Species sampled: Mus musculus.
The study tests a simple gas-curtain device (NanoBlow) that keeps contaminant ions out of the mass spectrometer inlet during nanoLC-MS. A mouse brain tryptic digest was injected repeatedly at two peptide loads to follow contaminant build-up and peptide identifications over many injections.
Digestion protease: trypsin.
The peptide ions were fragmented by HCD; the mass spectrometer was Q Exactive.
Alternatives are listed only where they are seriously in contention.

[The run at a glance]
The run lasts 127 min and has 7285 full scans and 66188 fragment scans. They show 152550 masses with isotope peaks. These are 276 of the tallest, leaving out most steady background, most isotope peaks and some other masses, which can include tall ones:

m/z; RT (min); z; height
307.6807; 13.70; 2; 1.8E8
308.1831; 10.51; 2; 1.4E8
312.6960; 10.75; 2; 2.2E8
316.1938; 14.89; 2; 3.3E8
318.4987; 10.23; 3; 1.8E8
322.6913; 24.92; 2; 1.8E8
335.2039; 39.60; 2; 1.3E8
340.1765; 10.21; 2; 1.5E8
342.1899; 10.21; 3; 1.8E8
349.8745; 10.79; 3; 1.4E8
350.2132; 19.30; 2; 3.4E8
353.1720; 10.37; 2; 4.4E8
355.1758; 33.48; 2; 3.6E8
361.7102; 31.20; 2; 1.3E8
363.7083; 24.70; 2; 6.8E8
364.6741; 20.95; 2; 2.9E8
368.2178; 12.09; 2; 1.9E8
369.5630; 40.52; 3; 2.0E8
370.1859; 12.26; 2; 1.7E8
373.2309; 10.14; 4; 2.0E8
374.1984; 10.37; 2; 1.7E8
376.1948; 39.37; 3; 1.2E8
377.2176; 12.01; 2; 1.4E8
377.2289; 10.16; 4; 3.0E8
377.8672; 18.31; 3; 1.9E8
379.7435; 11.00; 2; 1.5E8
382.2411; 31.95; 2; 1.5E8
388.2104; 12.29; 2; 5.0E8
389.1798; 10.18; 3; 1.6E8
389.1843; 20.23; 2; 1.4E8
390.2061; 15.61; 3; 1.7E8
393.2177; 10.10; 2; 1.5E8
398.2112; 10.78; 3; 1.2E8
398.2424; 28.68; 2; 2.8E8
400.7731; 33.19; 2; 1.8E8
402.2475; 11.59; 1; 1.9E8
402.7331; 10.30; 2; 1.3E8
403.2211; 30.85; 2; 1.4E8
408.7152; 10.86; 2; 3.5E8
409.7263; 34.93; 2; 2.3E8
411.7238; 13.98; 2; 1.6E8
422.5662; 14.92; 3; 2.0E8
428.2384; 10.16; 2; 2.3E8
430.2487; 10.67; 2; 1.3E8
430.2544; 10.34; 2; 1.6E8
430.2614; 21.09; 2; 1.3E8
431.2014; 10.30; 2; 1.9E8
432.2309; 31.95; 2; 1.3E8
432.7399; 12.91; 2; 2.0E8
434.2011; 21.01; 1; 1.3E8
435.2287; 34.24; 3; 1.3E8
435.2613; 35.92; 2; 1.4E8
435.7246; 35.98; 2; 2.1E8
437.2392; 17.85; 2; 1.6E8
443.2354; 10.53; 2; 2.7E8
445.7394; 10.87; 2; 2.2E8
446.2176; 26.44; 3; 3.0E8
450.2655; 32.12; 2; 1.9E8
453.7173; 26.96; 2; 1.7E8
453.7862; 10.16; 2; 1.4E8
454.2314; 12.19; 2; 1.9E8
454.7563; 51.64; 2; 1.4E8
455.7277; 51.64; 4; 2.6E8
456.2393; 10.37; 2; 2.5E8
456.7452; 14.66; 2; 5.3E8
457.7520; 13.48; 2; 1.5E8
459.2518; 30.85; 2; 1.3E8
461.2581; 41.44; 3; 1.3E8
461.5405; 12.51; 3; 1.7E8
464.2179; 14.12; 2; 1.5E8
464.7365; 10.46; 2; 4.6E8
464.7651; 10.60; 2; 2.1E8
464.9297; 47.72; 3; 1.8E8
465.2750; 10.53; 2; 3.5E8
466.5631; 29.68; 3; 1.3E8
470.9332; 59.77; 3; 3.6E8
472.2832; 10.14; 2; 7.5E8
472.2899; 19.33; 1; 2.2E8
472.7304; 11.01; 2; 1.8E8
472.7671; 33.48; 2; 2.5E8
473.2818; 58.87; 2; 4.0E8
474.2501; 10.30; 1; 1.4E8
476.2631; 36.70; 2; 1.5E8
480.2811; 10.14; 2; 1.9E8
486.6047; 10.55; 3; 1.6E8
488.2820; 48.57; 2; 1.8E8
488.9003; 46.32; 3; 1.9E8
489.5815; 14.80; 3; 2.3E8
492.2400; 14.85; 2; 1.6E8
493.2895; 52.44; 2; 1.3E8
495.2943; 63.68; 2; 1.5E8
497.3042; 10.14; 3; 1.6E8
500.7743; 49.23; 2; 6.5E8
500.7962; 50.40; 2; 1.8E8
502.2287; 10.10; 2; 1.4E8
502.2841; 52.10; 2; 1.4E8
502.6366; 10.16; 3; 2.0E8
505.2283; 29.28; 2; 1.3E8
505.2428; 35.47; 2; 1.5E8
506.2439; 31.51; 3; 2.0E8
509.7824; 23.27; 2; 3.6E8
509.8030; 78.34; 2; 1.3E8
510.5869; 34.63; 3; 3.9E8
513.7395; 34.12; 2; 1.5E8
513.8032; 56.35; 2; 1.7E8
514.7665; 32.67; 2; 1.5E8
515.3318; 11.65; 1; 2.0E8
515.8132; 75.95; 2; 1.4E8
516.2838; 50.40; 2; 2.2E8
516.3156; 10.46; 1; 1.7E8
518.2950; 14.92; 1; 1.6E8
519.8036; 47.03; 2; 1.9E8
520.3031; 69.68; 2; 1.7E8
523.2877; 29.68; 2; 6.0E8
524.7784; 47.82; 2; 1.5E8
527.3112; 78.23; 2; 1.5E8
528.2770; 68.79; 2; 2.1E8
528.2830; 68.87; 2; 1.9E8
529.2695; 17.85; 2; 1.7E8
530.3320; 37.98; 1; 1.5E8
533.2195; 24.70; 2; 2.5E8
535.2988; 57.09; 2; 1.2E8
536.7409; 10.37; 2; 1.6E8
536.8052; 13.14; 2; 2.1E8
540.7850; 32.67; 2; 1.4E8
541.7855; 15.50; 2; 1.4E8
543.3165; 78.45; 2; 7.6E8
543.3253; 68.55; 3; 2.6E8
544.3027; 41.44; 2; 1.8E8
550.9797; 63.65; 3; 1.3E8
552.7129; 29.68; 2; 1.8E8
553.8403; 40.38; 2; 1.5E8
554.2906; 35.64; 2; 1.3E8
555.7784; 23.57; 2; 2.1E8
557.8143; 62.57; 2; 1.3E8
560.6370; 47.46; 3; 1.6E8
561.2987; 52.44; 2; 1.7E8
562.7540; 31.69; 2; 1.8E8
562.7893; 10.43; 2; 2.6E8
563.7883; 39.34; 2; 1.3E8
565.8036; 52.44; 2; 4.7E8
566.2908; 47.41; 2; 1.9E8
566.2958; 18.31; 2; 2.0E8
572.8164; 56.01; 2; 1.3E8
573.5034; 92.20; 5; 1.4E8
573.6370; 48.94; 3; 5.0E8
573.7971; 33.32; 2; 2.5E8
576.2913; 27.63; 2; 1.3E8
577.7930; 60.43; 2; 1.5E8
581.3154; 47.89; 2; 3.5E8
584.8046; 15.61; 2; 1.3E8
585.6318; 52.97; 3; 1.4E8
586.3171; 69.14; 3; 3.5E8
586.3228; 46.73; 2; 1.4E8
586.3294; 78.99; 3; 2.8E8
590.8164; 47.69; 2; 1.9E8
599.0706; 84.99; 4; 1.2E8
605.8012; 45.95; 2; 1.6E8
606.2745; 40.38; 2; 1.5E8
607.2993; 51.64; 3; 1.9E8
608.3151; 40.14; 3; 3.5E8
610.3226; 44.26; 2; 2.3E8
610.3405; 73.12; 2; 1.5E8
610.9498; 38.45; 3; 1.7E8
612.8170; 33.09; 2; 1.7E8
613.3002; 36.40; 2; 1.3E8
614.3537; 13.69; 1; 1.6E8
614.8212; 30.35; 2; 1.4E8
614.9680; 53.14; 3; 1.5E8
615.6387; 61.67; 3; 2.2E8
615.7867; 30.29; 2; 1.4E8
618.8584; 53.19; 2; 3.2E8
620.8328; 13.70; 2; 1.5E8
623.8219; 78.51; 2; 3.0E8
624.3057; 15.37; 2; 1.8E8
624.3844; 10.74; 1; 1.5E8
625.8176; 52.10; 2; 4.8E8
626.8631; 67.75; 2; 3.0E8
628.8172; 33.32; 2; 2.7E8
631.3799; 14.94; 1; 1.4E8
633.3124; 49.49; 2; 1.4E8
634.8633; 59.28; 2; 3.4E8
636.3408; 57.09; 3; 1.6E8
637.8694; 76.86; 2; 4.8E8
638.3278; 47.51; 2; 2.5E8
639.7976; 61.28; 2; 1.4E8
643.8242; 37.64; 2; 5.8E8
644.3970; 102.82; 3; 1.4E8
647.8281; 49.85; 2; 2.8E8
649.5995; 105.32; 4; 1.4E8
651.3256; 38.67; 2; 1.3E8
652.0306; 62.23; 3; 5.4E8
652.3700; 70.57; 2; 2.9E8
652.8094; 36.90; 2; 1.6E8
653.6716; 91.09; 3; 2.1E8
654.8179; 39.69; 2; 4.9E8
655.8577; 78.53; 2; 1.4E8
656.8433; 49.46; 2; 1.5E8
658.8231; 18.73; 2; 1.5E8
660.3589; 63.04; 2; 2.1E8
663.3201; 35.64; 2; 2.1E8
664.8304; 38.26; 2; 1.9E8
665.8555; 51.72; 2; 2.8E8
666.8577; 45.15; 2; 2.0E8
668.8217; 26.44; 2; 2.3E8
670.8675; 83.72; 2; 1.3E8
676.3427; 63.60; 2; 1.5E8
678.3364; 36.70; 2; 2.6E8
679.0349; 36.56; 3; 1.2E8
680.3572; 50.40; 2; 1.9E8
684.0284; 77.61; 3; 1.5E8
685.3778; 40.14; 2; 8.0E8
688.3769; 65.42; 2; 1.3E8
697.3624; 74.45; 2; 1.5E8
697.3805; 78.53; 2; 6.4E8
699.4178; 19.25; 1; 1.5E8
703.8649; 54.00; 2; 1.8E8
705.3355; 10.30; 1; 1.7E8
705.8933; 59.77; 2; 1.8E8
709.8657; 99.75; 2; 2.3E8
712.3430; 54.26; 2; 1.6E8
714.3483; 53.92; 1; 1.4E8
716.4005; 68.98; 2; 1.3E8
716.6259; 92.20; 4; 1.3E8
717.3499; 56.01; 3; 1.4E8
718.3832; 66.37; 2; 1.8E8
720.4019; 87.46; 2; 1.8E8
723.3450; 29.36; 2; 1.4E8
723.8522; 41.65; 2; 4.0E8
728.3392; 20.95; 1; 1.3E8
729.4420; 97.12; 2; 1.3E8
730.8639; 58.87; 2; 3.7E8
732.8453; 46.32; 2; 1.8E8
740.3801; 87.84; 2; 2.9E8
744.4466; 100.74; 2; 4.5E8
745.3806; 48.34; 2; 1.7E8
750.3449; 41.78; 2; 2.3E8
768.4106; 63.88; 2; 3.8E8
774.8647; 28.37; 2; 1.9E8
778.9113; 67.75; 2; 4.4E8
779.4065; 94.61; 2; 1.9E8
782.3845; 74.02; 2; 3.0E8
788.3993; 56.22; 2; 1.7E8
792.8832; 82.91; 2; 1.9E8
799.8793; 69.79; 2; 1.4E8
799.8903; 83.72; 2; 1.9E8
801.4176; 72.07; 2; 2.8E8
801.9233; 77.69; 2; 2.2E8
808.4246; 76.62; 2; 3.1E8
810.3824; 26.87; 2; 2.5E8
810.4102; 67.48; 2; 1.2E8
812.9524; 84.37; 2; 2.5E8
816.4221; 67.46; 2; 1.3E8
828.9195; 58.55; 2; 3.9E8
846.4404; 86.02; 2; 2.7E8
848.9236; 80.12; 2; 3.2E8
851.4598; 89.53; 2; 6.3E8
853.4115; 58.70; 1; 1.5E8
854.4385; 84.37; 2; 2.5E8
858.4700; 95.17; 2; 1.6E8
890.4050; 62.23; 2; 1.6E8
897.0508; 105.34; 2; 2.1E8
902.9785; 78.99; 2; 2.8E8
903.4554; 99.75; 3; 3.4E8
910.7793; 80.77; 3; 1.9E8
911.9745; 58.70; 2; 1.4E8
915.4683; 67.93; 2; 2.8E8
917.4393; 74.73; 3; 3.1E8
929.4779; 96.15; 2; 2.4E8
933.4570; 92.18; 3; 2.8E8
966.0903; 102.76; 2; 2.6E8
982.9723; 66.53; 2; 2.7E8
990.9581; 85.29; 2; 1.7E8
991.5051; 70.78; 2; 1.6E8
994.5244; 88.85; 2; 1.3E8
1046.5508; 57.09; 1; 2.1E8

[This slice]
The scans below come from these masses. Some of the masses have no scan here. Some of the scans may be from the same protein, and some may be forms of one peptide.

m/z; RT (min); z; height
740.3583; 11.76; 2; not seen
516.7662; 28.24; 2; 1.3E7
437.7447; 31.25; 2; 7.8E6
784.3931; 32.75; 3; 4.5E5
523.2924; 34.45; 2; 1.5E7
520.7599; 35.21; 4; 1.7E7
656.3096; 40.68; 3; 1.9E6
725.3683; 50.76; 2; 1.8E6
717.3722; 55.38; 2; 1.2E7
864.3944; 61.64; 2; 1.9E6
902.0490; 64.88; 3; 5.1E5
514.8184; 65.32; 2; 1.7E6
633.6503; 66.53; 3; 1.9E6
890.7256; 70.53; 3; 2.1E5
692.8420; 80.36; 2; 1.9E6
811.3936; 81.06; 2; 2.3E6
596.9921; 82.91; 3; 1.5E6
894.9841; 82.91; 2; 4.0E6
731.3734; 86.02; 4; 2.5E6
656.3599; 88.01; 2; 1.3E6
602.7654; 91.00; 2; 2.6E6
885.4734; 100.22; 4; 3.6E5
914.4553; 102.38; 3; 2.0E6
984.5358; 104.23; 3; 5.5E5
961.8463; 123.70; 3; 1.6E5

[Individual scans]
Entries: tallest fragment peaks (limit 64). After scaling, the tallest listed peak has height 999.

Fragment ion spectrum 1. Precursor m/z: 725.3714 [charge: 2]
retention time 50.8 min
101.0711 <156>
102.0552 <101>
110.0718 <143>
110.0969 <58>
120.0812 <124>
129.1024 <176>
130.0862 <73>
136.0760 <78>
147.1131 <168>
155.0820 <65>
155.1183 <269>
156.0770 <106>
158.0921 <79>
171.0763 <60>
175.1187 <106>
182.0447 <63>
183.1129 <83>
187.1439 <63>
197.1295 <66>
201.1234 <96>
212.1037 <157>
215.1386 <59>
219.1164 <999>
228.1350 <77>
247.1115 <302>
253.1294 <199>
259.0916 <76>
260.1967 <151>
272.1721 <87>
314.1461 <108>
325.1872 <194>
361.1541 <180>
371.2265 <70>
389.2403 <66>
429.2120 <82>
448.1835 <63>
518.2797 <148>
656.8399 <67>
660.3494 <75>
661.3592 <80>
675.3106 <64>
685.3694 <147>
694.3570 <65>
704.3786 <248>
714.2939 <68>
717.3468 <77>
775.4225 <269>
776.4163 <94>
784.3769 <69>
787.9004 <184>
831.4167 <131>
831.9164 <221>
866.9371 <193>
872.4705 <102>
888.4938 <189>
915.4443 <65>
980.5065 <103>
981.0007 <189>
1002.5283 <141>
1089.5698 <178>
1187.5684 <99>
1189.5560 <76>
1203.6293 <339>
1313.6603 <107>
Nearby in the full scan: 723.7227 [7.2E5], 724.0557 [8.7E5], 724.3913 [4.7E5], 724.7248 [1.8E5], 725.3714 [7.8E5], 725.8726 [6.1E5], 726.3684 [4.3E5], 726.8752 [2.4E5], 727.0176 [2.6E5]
Putative peptide: M[Oxidation]VNSNLASVEELK (0.99)
Matched peaks: y1 147.1131, y2 260.1967, y3 389.2403, y4 518.2797, y6 704.3786, y7 775.4225, y8 888.4938, y9 1002.5283, y10 1089.5698, y11 1203.6293, b2 247.1115, b3 361.1541, b4 448.1835, b6 675.3106, y1-H2O 129.1024, y1-NH3 130.0862, y3-H2O 371.2265, b2-CH4SO 183.1129, a2 219.1164, NL internal 228.1350, EE internal 259.0916, immonium E 102.0552

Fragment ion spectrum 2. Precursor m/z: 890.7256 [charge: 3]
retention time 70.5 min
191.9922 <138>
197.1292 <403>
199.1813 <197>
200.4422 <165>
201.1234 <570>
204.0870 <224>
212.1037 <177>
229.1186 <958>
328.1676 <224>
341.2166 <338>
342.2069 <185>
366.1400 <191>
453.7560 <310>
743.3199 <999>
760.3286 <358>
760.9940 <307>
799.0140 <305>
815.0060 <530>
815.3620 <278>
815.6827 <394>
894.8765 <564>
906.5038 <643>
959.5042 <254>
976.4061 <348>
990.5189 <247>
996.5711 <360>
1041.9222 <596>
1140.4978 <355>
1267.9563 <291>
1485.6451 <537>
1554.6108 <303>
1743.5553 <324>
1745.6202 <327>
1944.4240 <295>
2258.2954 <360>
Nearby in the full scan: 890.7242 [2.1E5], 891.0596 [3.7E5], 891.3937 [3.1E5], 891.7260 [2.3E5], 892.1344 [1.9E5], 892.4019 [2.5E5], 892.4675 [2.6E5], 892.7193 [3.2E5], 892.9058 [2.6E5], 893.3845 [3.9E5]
Putative peptide: VEYPVMYSTDPEN[Ammonia-loss]GHMFNC[Carbamidomethyl]IQR (0.15); else VEYPVMYSTDPENGHMFN[Ammonia-loss]C[Carbamidomethyl]IQR (0.15); else VEYPVMYSTDPENGHMFNC[Carbamidomethyl]IQ[Ammonia-loss]R (0.10)
The doubt is over which residue is modified.
Matched peaks, taking the likeliest candidate: y12 1485.6451, y12 2+ 743.3199, y15 2+ 894.8765, y16 2+ 976.4061, y17 2+ 1041.9222, y19 3+ 760.3286, b2 229.1186, a2 201.1234, PVM internal 328.1676

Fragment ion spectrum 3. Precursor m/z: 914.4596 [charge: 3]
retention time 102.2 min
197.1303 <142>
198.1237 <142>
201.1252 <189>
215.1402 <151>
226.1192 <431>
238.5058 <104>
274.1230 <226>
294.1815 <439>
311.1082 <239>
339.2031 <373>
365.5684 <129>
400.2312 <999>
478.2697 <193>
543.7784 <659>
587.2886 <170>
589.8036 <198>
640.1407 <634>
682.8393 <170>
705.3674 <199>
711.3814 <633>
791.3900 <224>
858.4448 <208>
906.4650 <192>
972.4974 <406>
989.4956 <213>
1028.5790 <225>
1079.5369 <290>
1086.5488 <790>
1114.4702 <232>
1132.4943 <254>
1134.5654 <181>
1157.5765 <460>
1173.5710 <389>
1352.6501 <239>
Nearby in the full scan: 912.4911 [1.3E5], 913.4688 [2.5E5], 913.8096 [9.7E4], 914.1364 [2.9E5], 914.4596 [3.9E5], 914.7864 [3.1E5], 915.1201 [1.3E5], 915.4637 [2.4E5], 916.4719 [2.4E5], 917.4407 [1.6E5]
Putative peptide: LC[Carbamidomethyl]PPVPGQALMGM[Oxidation]VVSPPTPSEPSFK isolated at M+2 (0.40); else LC[Carbamidomethyl]PPVPGQALM[Oxidation]GMVVSPPTPSEPSFK isolated at M+2 (0.35); else LC[Carbamidomethyl]PPVP[Oxidation]GQALMGMVVSPPTPSEPSFK isolated at M+2 (0.10); else LC[Carbamidomethyl]PPVPGQ[Deamidated]ALM[Oxidation]GMVVSPPTPSEPSFK isolated at M+1 (0.05)
Matched peaks, taking the likeliest candidate: y2 294.1815, y4 478.2697, y7 791.3900, y9 989.4956, y10 1086.5488, y10 2+ 543.7784, y11 1173.5710, y11 2+ 587.2886, b2 274.1230

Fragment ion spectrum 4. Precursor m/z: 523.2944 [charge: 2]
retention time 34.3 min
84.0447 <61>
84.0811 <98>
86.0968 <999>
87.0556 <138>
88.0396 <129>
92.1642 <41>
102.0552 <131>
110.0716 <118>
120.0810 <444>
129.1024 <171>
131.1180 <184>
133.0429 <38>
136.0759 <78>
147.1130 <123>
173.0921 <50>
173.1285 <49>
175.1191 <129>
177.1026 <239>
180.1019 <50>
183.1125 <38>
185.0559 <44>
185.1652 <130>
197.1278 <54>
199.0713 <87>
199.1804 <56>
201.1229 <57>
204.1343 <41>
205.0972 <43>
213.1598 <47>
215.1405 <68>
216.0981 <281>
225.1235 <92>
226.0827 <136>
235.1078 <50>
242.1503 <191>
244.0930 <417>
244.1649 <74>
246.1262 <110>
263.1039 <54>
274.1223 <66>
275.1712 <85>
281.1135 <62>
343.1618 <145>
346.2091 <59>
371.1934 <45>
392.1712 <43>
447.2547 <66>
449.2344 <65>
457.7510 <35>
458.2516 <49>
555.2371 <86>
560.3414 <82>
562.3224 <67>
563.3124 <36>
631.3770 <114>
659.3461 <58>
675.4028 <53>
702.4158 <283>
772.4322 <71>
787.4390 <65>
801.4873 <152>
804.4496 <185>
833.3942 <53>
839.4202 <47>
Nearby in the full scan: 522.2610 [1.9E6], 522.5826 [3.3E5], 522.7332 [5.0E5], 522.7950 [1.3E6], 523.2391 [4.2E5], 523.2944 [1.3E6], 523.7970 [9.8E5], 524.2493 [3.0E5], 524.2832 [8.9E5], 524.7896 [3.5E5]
Putative peptide: NEVAALTAAGK isolated at M+1 (0.90)
Matched peaks: y1 147.1130, y2 204.1343, y3 275.1712, y4 346.2091, y5 447.2547, y6 560.3414, y7 631.3770, y8 702.4158, y9 801.4873, b2 244.0930, b3 343.1618, y1-H2O 129.1024, b2-H2O 226.0827, a1 87.0556, a2 216.0981, TA internal 173.0921, LT-H2O internal 197.1278, LT internal 215.1405, immonium E-H2O 84.0447, immonium K-NH3 84.0811, immonium L/I 86.0968, immonium E 102.0552
Likely interfering peptide: LQEILTNSK (2+, m/z 523.30): b2 242.1503, b3 371.1934, y4 449.2344, y5 562.3224, y6 675.4028, y7 804.4496

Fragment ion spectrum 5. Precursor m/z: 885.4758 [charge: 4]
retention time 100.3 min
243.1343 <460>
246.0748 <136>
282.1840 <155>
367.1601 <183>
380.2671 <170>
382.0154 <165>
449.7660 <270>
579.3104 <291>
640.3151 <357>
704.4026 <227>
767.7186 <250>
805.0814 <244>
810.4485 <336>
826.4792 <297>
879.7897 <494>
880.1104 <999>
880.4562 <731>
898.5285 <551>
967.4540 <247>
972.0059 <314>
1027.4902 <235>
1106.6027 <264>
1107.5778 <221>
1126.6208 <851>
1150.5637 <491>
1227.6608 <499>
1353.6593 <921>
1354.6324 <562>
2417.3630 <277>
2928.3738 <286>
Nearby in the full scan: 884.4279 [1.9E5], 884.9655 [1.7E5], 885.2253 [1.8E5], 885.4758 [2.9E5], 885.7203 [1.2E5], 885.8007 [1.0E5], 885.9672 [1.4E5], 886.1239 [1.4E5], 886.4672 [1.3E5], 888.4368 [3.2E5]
Putative peptide: EAVRPSAVGEGQGDPPGDVLPTPLAPMPLAEVELK isolated at M+2 (0.55)
Matched peaks: y8 898.5285, y8 2+ 449.7660, y10 1126.6208, y13 2+ 704.4026, b8 810.4485, parent-H2O 4+ 880.4562, PLA internal 282.1840, GDPP internal 367.1601

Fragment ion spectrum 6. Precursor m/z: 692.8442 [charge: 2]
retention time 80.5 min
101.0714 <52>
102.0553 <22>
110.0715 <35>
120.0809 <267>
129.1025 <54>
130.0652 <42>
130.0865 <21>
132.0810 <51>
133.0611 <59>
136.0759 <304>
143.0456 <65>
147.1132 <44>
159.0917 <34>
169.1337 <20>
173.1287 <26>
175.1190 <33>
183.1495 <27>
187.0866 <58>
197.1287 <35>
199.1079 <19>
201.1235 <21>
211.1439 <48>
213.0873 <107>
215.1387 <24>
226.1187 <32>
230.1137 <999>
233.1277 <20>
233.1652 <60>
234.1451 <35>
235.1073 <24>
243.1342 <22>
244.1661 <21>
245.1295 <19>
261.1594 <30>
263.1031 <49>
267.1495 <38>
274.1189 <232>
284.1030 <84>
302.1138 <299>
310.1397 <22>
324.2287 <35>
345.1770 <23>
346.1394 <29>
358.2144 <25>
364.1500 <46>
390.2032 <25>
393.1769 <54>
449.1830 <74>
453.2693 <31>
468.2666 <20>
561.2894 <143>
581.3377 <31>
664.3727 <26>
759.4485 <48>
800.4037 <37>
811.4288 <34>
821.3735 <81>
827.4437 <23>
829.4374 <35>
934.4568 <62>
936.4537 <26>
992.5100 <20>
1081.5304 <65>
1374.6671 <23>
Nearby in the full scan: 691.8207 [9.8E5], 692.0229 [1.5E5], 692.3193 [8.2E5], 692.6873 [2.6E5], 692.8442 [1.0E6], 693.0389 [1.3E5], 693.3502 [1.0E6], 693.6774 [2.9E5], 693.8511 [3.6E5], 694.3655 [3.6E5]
Putative peptide: FPLIEQTYYPN (0.99)
Matched peaks: y1 133.0611, y2 230.1137, y3 393.1769, b2 245.1295, b3 358.2144, b8 992.5100, y2-NH3 213.0873, b7-H2O 811.4288, PL-CO internal 183.1495, PL internal 211.1439, IE-CO internal 215.1387, IE internal 243.1342, PLI internal 324.2287, PLIE internal 453.2693, immonium Q 101.0714, immonium E 102.0553, immonium F 120.0809, immonium Y 136.0759

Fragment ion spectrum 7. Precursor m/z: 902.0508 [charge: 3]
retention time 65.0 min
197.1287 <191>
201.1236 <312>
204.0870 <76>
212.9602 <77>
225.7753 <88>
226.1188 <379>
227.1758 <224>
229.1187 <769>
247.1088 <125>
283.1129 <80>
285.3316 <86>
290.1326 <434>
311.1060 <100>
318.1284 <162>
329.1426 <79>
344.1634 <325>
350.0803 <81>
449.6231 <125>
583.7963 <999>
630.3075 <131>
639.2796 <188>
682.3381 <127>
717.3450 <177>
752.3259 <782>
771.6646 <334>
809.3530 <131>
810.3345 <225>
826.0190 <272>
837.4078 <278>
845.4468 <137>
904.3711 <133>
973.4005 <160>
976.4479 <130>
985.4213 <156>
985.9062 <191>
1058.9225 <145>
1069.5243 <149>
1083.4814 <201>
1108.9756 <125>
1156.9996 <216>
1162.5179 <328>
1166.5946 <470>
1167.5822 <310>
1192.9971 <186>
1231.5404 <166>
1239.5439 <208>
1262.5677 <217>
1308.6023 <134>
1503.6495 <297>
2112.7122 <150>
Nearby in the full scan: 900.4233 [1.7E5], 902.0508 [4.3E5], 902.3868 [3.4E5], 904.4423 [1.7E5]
Putative peptide: VEYPVM[Oxidation]YSTDPEN[Deamidated]GHMFNC[Carbamidomethyl]IQR (0.90)
Matched peaks: y6 837.4078, y9 1162.5179, y10 2+ 639.2796, y12 1503.6495, y12 2+ 752.3259, y17 2+ 1058.9225, y19 2+ 1156.9996, y19 3+ 771.6646, y20 3+ 826.0190, b2 229.1187, b8 985.4213, b20-NH3 2+ 1192.9971, a2 201.1236, PVM[Oxidation] internal 344.1634

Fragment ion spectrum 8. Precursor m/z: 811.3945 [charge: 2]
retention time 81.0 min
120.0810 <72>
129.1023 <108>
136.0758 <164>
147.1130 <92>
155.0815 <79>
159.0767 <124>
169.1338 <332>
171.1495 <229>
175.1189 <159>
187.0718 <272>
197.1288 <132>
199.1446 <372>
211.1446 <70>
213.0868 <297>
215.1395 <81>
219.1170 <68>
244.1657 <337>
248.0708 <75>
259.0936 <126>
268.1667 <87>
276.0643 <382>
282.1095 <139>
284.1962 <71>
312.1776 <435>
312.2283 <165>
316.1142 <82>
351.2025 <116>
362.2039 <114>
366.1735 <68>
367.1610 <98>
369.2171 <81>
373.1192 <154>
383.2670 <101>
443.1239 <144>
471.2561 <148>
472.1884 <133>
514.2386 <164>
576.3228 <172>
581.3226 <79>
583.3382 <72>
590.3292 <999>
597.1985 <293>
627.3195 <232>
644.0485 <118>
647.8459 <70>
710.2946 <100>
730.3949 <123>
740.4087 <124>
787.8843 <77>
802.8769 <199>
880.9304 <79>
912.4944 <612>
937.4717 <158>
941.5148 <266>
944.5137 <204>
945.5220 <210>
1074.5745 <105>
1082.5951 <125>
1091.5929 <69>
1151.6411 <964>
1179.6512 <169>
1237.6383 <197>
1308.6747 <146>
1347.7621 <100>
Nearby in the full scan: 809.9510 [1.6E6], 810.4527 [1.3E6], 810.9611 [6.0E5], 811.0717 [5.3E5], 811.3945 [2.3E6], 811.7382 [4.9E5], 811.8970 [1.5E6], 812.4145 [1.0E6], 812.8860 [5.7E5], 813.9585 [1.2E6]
Putative peptide: C[Pyro-carbamidomethyl]SPDPGLTALLSDHR (0.70)
Matched peaks: y1 175.1189, y2 312.1776, y4 514.2386, y5 627.3195, y6 740.4087, y8 912.4944, y10 1082.5951, y11 1179.6512, y11 2+ 590.3292, y12 2+ 647.8459, b4 443.1239, b6 597.1985, b7 710.2946, y11-H2O 2+ 581.3226, parent-NH3 2+ 802.8769, PGL internal 268.1667, PDPG internal 367.1610, PGLT internal 369.2171

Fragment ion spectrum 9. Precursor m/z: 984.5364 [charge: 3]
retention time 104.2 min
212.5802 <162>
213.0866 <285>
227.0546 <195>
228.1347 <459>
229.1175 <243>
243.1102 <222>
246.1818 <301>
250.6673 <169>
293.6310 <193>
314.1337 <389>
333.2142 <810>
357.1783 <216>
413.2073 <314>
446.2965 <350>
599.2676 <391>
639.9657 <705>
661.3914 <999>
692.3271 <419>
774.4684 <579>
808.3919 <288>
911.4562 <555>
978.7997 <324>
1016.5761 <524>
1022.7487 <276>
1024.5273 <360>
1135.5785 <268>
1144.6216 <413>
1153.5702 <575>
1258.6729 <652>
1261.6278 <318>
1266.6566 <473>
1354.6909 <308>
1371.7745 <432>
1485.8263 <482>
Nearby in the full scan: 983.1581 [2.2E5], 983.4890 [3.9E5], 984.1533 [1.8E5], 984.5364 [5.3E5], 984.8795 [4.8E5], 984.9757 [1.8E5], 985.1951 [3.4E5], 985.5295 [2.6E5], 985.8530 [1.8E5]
Putative peptide: SIPDTVGELQAIELNLNQNQISQLSVK (0.90)
Matched peaks: y2 246.1818, y3 333.2142, y4 446.2965, y6 661.3914, y7 774.4684, y9 1016.5761, y10 1144.6216, y11 1258.6729, y12 1371.7745, y13 1485.8263, b4 413.2073, PD internal 213.0866, LN internal 228.1347, NQ internal 243.1102, PDT internal 314.1337, ELN internal 357.1783, PDTVGE internal 599.2676

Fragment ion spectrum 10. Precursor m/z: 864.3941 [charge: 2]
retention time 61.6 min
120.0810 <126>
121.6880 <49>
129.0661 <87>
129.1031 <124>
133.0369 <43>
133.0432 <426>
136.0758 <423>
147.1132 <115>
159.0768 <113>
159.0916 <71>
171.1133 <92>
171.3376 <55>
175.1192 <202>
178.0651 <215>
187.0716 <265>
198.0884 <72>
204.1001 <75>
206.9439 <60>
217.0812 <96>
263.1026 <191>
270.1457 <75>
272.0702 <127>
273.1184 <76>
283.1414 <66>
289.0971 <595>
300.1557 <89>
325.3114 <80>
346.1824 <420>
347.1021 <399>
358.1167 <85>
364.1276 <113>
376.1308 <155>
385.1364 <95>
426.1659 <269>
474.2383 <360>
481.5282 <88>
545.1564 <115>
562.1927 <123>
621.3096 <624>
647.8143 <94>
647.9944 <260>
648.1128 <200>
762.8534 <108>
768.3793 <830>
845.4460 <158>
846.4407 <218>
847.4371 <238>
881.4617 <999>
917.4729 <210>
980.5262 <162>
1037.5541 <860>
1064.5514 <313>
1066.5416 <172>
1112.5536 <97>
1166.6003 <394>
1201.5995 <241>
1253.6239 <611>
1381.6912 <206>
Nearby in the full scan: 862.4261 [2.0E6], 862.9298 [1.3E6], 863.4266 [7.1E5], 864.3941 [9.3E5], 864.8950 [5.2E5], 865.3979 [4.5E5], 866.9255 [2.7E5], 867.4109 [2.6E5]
Putative peptide: GEC[Carbamidomethyl]QSEGVLFFQGNR (0.99)
Matched peaks: y1 175.1192, y3 346.1824, y4 474.2383, y5 621.3096, y6 768.3793, y7 881.4617, y8 980.5262, y9 1037.5541, y10 1166.6003, y11 1253.6239, y12 1381.6912, b2 187.0716, b3 347.1021, b5 562.1927, y13-NH3 2+ 762.8534, a2 159.0768, SE internal 217.0812, C[Carbamidomethyl]Q internal 289.0971, C[Carbamidomethyl]QS-H2O internal 358.1167, C[Carbamidomethyl]QS internal 376.1308, immonium F 120.0810, immonium C(cam) 133.0432

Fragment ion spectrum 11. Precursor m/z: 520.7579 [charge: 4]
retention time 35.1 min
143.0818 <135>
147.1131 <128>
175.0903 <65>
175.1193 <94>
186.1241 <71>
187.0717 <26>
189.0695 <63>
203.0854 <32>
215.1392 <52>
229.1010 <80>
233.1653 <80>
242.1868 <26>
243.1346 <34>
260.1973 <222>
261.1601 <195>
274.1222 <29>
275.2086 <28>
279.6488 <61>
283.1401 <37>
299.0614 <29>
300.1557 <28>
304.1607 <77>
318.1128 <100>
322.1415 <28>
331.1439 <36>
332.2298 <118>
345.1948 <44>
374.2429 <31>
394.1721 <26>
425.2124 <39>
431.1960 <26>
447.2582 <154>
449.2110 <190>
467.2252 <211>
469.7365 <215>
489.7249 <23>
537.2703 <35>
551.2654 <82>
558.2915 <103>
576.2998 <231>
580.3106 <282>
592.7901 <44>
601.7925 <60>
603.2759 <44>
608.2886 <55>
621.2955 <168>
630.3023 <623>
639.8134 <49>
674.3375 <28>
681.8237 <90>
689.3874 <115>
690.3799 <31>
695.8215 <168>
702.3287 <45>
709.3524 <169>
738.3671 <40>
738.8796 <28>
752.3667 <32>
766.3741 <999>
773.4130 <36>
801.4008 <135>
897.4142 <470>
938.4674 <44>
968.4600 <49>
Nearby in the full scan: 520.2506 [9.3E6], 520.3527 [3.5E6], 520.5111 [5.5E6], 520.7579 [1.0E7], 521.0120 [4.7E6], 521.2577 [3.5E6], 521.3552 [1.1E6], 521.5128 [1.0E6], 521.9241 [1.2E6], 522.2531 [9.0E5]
Putative peptide: RGQTC[Carbamidomethyl]VVHYTGMLEDGKK isolated at M+1 (0.90)
Matched peaks: y1 147.1131, y2 275.2086, y3 332.2298, y4 447.2582, y5 576.2998, y6 689.3874, y6 2+ 345.1948, y11 2+ 639.8134, y13 2+ 738.8796, b5 603.2759, b6 702.3287, b7 801.4008, b8 938.4674, b8 2+ 469.7365, b9 2+ 551.2654, b10 2+ 601.7925, b11 2+ 630.3023, b12 2+ 695.8215, b13 2+ 752.3667, y5-H2O 558.2915, y5-H2O 2+ 279.6488, b10-H2O 2+ 592.7901, b11-H2O 2+ 621.2955, a6 674.3375, a7 773.4130, YTG internal 322.1415, GMLE internal 431.1960
Likely interfering peptide: AAMGELYER (2+, m/z 520.25): b2 143.0818, y1 175.1193, b3 274.1222, y2 304.1607, b4 331.1439, y3 467.2252, y4 580.3106, y5 709.3524, y6 766.3741, y7 897.4142

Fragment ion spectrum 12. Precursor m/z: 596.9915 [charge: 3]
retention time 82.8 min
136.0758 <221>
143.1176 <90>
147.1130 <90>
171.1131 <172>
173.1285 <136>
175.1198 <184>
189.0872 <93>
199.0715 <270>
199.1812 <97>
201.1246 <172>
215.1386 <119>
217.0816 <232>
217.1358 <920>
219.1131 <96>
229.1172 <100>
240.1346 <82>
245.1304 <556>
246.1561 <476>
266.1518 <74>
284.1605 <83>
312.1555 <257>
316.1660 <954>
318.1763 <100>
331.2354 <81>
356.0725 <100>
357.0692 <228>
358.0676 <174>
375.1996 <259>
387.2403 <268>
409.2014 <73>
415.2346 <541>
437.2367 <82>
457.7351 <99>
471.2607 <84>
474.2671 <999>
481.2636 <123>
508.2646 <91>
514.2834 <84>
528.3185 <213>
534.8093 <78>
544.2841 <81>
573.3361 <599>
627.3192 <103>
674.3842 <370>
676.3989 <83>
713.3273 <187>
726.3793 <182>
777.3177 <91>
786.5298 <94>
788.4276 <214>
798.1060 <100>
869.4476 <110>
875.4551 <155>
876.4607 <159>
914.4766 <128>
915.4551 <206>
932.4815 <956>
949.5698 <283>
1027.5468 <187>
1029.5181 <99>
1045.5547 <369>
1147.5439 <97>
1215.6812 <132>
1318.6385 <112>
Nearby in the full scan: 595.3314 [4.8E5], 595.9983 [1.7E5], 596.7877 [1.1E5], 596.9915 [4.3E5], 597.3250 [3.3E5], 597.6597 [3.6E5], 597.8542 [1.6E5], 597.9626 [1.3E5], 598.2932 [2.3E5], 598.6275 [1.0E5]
Putative peptide: ESIPFAVIGSNTVVEAR (0.99)
Matched peaks: y1 175.1198, y2 246.1561, y3 375.1996, y4 474.2671, y5 573.3361, y6 674.3842, y7 788.4276, y8 875.4551, y9 932.4815, y12 1215.6812, b2 217.0816, y9-H2O 914.4766, y9-NH3 915.4551, y9-H2O 2+ 457.7351, y10-H2O 1027.5468, y10-H2O 2+ 514.2834, b2-H2O 199.0715, b3-H2O 312.1555, b6-H2O 627.3192, b7-H2O 726.3793, a2 189.0872, AV-CO internal 143.1176, AV internal 171.1131, SI-CO internal 173.1285, SI internal 201.1246, PF-CO internal 217.1358, FA internal 219.1131, VE internal 229.1172, PF internal 245.1304, PFA internal 316.1660, PFAV internal 415.2346, PFAVI internal 528.3185, y8 M+1 876.4607

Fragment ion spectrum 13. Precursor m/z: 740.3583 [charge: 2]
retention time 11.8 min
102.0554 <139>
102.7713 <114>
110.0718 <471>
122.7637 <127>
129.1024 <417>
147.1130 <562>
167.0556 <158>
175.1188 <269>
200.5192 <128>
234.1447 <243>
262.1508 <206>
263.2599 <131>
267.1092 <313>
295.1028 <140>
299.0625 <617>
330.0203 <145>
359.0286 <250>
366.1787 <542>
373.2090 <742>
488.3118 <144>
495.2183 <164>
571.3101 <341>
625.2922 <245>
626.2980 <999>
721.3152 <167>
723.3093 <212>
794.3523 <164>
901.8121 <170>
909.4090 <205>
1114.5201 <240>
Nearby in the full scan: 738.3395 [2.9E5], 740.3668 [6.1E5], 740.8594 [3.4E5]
Putative peptide: VEHEQASQPTPEK (0.99)
Matched peaks: y1 147.1130, y3 373.2090, y5 571.3101, y11 2+ 626.2980, b3 366.1787, b4 495.2183, b8 909.4090, y1-H2O 129.1024, EH internal 267.1092, immonium E 102.0554, immonium H 110.0718

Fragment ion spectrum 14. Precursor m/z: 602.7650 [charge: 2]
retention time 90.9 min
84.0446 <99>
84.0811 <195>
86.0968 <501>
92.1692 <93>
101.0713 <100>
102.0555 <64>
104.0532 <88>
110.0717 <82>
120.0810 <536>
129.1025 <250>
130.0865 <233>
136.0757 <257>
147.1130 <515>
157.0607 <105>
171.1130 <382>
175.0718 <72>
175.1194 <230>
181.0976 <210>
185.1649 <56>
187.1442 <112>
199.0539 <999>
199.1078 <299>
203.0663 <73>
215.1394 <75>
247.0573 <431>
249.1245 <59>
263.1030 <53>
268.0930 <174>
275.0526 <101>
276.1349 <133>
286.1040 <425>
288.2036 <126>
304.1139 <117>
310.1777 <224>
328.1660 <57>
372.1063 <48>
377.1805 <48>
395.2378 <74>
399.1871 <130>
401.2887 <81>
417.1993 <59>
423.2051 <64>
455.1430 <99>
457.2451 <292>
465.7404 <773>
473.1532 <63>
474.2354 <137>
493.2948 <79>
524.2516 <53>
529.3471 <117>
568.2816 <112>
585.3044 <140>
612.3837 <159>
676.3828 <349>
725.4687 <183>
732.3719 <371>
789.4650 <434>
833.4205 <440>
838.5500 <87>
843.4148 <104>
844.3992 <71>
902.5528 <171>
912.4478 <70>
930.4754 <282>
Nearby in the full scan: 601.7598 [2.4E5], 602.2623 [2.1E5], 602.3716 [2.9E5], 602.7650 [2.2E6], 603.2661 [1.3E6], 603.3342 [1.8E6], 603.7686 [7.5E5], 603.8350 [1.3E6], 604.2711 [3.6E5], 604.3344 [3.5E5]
Putative peptide: C[Pyro-carbamidomethyl]MPTFQFYK (0.75)
Matched peaks: y1 147.1130, y2 310.1777, y3 457.2451, y4 585.3044, y5 732.3719, y6 833.4205, y7 930.4754, y7 2+ 465.7404, b2 275.0526, b3 372.1063, b4 473.1532, y1-H2O 129.1025, y1-NH3 130.0865, y4-NH3 568.2816, b4-H2O 455.1430, a2 247.0573, PT-CO internal 171.1130, PT-H2O internal 181.0976, PT internal 199.1078, TF internal 249.1245, FQ internal 276.1349, TFQ internal 377.1805, FQF internal 423.2051, PTFQ internal 474.2354, TFQF internal 524.2516, immonium Q-NH3 84.0446, immonium K-NH3 84.0811, immonium Q 101.0713, immonium M 104.0532, immonium F 120.0810, immonium Y 136.0757

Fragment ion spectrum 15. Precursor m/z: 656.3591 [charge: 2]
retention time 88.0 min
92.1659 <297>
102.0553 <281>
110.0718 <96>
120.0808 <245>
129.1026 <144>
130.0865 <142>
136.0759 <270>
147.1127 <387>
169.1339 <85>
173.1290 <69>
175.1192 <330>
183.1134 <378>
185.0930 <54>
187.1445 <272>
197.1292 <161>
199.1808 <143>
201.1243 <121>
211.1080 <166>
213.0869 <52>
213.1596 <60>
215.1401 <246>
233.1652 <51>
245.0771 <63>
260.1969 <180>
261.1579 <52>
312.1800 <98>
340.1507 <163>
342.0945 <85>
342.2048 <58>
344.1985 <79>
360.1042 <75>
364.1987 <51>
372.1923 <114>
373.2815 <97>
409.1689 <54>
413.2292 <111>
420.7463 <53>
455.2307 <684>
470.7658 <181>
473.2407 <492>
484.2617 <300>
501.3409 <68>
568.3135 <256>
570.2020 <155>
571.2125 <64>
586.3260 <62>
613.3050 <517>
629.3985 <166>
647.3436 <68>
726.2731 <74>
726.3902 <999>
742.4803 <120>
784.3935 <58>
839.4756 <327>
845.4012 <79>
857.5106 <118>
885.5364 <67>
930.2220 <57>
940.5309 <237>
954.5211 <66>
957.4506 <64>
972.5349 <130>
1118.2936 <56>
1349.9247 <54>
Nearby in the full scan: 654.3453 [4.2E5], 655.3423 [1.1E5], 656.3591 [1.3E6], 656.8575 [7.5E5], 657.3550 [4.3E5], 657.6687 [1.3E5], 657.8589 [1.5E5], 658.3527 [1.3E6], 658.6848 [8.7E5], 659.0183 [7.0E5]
Putative peptide: Q[Ammonia-loss]FITILEATHR (0.70)
Matched peaks: y1 175.1192, y2 312.1800, y3 413.2292, y4 484.2617, y5 613.3050, y6 726.3902, y7 839.4756, y8 940.5309, y8 2+ 470.7658, b3 372.1923, b4 473.2407, b5 586.3260, b4-H2O 455.2307, b5-H2O 568.3135, a3 344.1985, IT-CO internal 187.1445, IT-H2O internal 197.1292, IT internal 215.1401, immonium E 102.0553, immonium H 110.0718, immonium F 120.0808

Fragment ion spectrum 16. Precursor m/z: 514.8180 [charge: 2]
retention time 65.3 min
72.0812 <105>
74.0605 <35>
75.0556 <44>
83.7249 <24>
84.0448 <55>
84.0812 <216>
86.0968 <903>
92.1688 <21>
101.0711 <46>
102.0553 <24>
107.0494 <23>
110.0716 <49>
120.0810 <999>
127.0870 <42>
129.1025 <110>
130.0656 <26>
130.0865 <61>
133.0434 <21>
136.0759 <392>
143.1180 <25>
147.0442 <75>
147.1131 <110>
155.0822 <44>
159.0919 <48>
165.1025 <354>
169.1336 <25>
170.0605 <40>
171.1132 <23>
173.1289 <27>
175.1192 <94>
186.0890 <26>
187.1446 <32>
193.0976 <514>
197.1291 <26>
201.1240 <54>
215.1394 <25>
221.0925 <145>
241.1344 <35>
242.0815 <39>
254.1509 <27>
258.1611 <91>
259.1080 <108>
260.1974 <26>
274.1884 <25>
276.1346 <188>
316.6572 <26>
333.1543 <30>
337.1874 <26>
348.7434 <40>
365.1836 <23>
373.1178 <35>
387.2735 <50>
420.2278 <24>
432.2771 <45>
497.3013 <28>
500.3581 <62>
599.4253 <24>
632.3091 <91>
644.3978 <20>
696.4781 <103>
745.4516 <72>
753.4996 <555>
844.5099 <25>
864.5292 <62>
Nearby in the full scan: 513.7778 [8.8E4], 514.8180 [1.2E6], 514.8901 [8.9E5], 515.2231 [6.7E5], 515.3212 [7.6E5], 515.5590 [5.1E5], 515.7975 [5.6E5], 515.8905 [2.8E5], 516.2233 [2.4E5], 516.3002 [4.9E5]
Putative peptide: FQGPVLLVR (0.99)
Matched peaks: y1 175.1192, y2 274.1884, y3 387.2735, y4 500.3581, y5 599.4253, y6 696.4781, y6 2+ 348.7434, y7 753.4996, b2 276.1346, b3 333.1543, y8-NH3 864.5292, b2-NH3 259.1080, GP-CO internal 127.0870, GP internal 155.0822, PV-CO internal 169.1336, QG internal 186.0890, PV internal 197.1291, GPV internal 254.1509, immonium V 72.0812, immonium Q-NH3 84.0448, immonium L/I 86.0968, immonium Q 101.0711, immonium F 120.0810

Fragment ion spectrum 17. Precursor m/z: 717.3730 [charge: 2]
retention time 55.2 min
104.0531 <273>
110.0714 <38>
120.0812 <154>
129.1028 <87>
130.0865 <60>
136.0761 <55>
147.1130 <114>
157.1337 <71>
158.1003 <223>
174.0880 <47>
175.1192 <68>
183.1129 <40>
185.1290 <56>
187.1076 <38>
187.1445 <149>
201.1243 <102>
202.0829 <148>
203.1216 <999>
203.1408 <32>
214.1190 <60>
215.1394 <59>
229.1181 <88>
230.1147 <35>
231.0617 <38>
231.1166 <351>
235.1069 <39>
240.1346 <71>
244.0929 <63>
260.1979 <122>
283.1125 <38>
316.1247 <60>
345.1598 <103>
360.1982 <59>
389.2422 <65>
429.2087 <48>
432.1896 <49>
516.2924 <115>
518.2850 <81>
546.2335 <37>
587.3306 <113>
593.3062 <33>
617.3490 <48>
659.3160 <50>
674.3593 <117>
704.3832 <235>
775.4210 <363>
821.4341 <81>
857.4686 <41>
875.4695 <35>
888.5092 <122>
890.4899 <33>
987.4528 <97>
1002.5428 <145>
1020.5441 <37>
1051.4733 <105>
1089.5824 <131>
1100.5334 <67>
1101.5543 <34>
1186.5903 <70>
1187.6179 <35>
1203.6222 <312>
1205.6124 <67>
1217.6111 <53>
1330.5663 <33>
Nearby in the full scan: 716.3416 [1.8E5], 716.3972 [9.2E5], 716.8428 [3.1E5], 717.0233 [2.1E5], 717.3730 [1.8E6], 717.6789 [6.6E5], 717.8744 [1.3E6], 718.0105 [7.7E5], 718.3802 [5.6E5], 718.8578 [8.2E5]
Against scan 1, the neutral mass is about 16.00 Da lighter. Shared peaks include scan 1's y3, y4, y6, y7, y8, y9, y10 and y11. Shifted by that mass: scan 1's b2 to 231.1166, b3 to 345.1598, b4 to 432.1896, b6 to 659.3160.
Putative peptide: MVNSNLASVEELK (0.99)
Matched peaks: y1 147.1130, y2 260.1979, y3 389.2422, y4 518.2850, y5 617.3490, y6 704.3832, y7 775.4210, y8 888.5092, y9 1002.5428, y10 1089.5824, y11 1203.6222, b2 231.1166, b3 345.1598, b4 432.1896, b5 546.2335, b6 659.3160, y1-H2O 129.1028, y1-NH3 130.0865, y11-NH3 1186.5903, y11-H2O 2+ 593.3062, a2 203.1216, LA-CO internal 157.1337, NS-CO internal 174.0880, LA internal 185.1290, SV internal 187.1076, VE-CO internal 201.1243, NS internal 202.0829, VN internal 214.1190, VE internal 229.1181, NSN internal 316.1247, NSNL internal 429.2087, immonium M 104.0531
Likely interfering peptide: LTGFHETSNINDFSAGVANR (3+, m/z 717.35): y1 175.1192, b2 215.1394, y3 360.1982, y5 516.2924, y6 587.3306, y7 674.3593, b9 987.4528, b10 1100.5334

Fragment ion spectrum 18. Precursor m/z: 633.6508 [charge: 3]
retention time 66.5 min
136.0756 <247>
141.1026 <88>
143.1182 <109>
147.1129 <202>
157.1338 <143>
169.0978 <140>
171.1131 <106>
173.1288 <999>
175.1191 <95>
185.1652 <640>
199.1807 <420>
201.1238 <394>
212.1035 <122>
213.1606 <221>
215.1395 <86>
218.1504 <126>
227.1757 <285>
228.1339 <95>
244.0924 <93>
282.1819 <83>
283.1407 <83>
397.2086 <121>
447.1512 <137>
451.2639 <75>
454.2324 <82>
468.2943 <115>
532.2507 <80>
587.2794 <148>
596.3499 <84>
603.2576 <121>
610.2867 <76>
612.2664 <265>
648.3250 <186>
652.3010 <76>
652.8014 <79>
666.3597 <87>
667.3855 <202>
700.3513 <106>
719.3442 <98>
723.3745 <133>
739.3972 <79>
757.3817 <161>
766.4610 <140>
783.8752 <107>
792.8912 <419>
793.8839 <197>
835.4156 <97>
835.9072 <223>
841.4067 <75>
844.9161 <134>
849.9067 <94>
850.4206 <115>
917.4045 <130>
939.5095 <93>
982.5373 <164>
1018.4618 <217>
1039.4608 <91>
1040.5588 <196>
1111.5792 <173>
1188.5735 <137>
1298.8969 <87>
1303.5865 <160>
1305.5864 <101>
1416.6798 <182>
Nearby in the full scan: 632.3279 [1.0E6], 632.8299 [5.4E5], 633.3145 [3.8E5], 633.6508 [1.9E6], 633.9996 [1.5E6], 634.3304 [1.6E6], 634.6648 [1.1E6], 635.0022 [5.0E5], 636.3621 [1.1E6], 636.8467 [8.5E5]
Putative peptide: SLNPALDGLTC[Carbamidomethyl]GLTSHDK (0.99)
Matched peaks: y1 147.1129, y5 587.2794, y6 700.3513, y7 757.3817, y8 917.4045, y9 1018.4618, y11 1188.5735, y12 1303.5865, y12 2+ 652.3010, y13 1416.6798, y15 2+ 792.8912, y16 2+ 849.9067, b2 201.1238, b6 596.3499, b10 982.5373, y15-H2O 2+ 783.8752, y16-NH3 2+ 841.4067, a2 173.1288, PAL internal 282.1819, NPA internal 283.1407, PALD internal 397.2086, PALDG internal 454.2324, y12 2+ M+1 652.8014
Likely interfering peptide: LVQDYGLESEVAQHLAK (3+, m/z 634.00): b2 213.1606, y2 218.1504, y4 468.2943, y6 667.3855, y7 766.4610, y10 1111.5792

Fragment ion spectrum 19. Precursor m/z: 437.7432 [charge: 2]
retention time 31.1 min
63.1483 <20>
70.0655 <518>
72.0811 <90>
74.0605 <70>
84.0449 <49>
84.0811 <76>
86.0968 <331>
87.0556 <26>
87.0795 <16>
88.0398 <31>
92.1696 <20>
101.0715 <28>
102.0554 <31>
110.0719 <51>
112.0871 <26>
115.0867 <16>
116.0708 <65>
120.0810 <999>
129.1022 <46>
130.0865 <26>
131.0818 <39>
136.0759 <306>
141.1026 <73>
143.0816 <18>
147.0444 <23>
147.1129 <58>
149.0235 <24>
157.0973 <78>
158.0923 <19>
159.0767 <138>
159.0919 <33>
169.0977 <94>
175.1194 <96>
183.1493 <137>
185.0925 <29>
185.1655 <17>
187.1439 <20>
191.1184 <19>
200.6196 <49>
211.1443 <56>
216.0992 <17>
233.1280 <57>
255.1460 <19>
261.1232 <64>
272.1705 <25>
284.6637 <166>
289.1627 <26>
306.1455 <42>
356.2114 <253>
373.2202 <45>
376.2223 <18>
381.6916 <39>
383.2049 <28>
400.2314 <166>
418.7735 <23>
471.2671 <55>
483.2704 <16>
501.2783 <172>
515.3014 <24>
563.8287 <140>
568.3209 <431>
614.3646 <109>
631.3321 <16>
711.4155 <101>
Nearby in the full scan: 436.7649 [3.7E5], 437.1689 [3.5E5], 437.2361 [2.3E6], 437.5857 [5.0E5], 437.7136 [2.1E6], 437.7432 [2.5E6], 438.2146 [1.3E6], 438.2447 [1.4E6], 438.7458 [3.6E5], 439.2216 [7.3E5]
Putative peptide: YPIQTPR (0.99)
Matched peaks: y1 175.1194, y2 272.1705, y3 373.2202, y4 501.2783, y5 614.3646, y6 711.4155, y6 2+ 356.2114, b2 261.1232, y1-NH3 158.0923, y2-NH3 255.1460, y4-H2O 483.2704, a2 233.1280, immonium P 70.0655, immonium T 74.0605, immonium Q-NH3 84.0449, immonium L/I 86.0968, immonium Q 101.0715, immonium R-NH3 112.0871, immonium Y 136.0759

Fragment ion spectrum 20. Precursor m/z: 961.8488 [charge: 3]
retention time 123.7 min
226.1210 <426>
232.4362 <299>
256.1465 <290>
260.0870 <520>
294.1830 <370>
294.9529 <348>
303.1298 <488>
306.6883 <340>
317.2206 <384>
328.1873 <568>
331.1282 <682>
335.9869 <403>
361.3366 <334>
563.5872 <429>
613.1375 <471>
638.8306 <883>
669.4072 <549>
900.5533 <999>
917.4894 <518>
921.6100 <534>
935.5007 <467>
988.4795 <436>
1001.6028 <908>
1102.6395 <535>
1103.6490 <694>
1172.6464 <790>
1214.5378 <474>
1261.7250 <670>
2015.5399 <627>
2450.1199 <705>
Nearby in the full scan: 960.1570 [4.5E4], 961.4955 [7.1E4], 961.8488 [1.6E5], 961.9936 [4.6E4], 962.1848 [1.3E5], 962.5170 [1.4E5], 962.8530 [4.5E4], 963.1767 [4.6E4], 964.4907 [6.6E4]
Putative peptide: no confident match

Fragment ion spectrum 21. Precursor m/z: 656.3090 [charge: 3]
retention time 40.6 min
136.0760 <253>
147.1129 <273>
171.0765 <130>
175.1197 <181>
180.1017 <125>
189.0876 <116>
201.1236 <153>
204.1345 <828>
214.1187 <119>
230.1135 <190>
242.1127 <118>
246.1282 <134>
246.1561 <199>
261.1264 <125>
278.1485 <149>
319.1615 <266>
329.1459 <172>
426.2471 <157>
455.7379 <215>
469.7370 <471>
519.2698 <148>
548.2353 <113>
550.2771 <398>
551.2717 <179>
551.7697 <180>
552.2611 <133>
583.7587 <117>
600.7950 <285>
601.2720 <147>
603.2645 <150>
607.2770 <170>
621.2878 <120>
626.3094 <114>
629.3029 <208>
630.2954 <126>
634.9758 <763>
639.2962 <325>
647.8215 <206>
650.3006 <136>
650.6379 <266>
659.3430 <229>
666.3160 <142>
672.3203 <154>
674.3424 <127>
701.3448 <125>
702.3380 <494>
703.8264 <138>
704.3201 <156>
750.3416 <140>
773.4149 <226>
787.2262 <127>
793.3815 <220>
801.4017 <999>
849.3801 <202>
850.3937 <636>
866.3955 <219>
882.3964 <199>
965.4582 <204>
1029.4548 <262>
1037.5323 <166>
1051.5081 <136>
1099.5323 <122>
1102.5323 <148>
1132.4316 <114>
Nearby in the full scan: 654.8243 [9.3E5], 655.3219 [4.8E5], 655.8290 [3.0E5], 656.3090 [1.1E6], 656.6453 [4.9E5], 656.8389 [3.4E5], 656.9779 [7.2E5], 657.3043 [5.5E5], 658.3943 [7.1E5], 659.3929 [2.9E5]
Putative peptide: RGQTC[Carbamidomethyl]VVHYTGM[Oxidation]LEDGK (0.99)
Matched peaks: y1 147.1129, y2 204.1345, y3 319.1615, y8 866.3955, y9 1029.4548, y10 2+ 583.7587, b5 603.2645, b6 702.3380, b7 801.4017, b8 2+ 469.7370, b9 2+ 551.2717, b11 2+ 630.2954, b12 2+ 703.8264, b15 2+ 882.3964, y7-CH4SO 701.3448, y8-NH3 849.3801, y9-CH4SO 965.4582, b11-H2O 2+ 621.2878, a6 674.3424, a7 773.4149, parent-CH4SO 3+ 634.9758, parent-H2O 3+ 650.3006, parent-NH3 3+ 650.6379, immonium Y 136.0760, b9 2+ M+1 551.7697

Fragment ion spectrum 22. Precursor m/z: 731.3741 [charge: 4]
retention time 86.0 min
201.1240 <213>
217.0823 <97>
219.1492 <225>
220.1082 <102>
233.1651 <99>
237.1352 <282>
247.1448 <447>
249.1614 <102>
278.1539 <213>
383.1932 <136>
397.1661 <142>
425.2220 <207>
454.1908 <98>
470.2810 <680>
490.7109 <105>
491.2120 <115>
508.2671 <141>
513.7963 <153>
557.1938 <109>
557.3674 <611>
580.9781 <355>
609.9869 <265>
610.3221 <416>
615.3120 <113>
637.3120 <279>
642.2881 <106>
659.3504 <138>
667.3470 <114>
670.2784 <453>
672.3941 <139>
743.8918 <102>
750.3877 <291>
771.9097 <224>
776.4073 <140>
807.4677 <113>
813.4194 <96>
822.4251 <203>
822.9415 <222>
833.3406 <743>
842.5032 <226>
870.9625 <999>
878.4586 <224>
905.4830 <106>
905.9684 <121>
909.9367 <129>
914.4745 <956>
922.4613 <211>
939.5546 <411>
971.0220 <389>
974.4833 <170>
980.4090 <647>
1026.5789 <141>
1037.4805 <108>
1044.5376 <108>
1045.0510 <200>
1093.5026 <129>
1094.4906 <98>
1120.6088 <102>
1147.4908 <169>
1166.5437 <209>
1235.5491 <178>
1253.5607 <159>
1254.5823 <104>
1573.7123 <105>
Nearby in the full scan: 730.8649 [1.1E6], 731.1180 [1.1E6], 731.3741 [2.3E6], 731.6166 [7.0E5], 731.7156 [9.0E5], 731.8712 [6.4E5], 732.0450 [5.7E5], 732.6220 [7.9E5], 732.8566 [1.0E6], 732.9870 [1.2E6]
Putative peptide: VHC[Carbamidomethyl]C[Carbamidomethyl]LYFISPFGHGLRPLDVEFMK (0.90)
Matched peaks: y2 278.1539, y3 425.2220, b2 237.1352, b3 397.1661, b4 557.1938, b5 670.2784, b6 833.3406, b7 980.4090, b7 2+ 490.7109, b8 1093.5026, a5 642.2881, b7 2+ M+1 491.2120

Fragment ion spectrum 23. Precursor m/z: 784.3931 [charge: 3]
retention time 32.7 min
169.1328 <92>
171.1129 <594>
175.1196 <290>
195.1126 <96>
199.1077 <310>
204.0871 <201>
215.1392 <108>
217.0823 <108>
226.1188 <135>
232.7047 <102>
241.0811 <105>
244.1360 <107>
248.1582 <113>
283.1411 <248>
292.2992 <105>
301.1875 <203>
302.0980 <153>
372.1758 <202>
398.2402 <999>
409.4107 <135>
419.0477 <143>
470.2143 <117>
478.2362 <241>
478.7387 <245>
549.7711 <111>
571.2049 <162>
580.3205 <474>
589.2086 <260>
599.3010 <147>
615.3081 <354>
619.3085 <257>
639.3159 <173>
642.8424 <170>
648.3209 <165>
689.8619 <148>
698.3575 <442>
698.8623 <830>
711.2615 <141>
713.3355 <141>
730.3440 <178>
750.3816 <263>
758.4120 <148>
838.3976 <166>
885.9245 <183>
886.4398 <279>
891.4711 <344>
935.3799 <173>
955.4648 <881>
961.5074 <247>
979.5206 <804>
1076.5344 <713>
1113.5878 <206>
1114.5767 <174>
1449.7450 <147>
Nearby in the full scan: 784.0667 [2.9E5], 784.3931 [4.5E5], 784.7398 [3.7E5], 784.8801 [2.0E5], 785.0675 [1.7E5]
Putative peptide: TPPQRPPPQGGPGQPQGM[Oxidation]QPPGK isolated at M+1 (0.90)
Matched peaks: y3 301.1875, y4 398.2402, y7 730.3440, y9 955.4648, y9 2+ 478.2362, y12 2+ 619.3085, y18 2+ 885.9245, y21 2+ 1076.5344, y22 3+ 750.3816, b2 199.1077, b5 580.3205, b11 1113.5878, b14 2+ 698.3575, y7-NH3 713.3355, y9-CH4SO 891.4711, a2 171.1129, PP internal 195.1126, PQ internal 226.1188, PQG internal 283.1411, y9 2+ M+1 478.7387, b14 2+ M+1 698.8623

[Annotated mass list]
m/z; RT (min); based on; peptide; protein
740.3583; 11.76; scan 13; VEHEQASQPTPEK; Dtna
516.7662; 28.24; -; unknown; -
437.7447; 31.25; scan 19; YPIQTPR; Ncan
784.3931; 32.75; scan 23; TPPQRPPPQGGPGQPQGM[Oxidation]QPPGK isolated at M+1; Syn2
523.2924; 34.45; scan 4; NEVAALTAAGK isolated at M+1; Atp5f1c
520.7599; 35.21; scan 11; RGQTC[Carbamidomethyl]VVHYTGMLEDGKK isolated at M+1; Fkbp1a
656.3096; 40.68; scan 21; RGQTC[Carbamidomethyl]VVHYTGM[Oxidation]LEDGK; Fkbp1a
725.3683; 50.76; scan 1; M[Oxidation]VNSNLASVEELK; Pdha1
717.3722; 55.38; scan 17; MVNSNLASVEELK; Pdha1
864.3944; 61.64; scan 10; GEC[Carbamidomethyl]QSEGVLFFQGNR; Hpx
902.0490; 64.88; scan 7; VEYPVM[Oxidation]YSTDPEN[Deamidated]GHMFNC[Carbamidomethyl]IQR; Mgst3
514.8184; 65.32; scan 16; FQGPVLLVR; Abhd16a
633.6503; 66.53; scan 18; SLNPALDGLTC[Carbamidomethyl]GLTSHDK; Wdr47
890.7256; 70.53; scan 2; VEYPVMYSTDPEN[Ammonia-loss]GHMFNC[Carbamidomethyl]IQR (only a guess); Mgst3, if the peptide is right
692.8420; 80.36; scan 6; FPLIEQTYYPN; Syn2
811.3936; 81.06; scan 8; C[Pyro-carbamidomethyl]SPDPGLTALLSDHR (uncertain); Hpx, if the peptide is right
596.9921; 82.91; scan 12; ESIPFAVIGSNTVVEAR; Septin4
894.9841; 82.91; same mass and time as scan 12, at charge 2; ESIPFAVIGSNTVVEAR; Septin4
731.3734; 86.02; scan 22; VHC[Carbamidomethyl]C[Carbamidomethyl]LYFISPFGHGLRPLDVEFMK; Septin4
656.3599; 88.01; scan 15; Q[Ammonia-loss]FITILEATHR (uncertain); Abhd16a, if the peptide is right
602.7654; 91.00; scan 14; C[Pyro-carbamidomethyl]MPTFQFYK (uncertain); Txn, if the peptide is right
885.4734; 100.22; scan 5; EAVRPSAVGEGQGDPPGDVLPTPLAPMPLAEVELK isolated at M+2 (uncertain); Gripap1, if the peptide is right
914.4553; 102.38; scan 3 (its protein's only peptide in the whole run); LC[Carbamidomethyl]PPVPGQALMGM[Oxidation]VVSPPTPSEPSFK isolated at M+2 (modification uncertain); Gpt (rests on one peptide)
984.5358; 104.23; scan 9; SIPDTVGELQAIELNLNQNQISQLSVK; Lrrc57
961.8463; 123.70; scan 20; unknown; -

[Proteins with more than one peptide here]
- Scans 6 and 23: 2 peptides of Synapsin-2 (Syn2, Q64332). These scans cover residues 245-255 and 449-471 of its 586 residues.
- Scans 11 and 21: 2 peptides of Peptidyl-prolyl cis-trans isomerase FKBP1A (Fkbp1a, P26883). These scans cover residues 19-36 of its 108 residues.
- Scans 12 and 22: 2 peptides of Septin-4 (Septin4, P28661). These scans cover residues 253-276 and 340-356 of its 478 residues.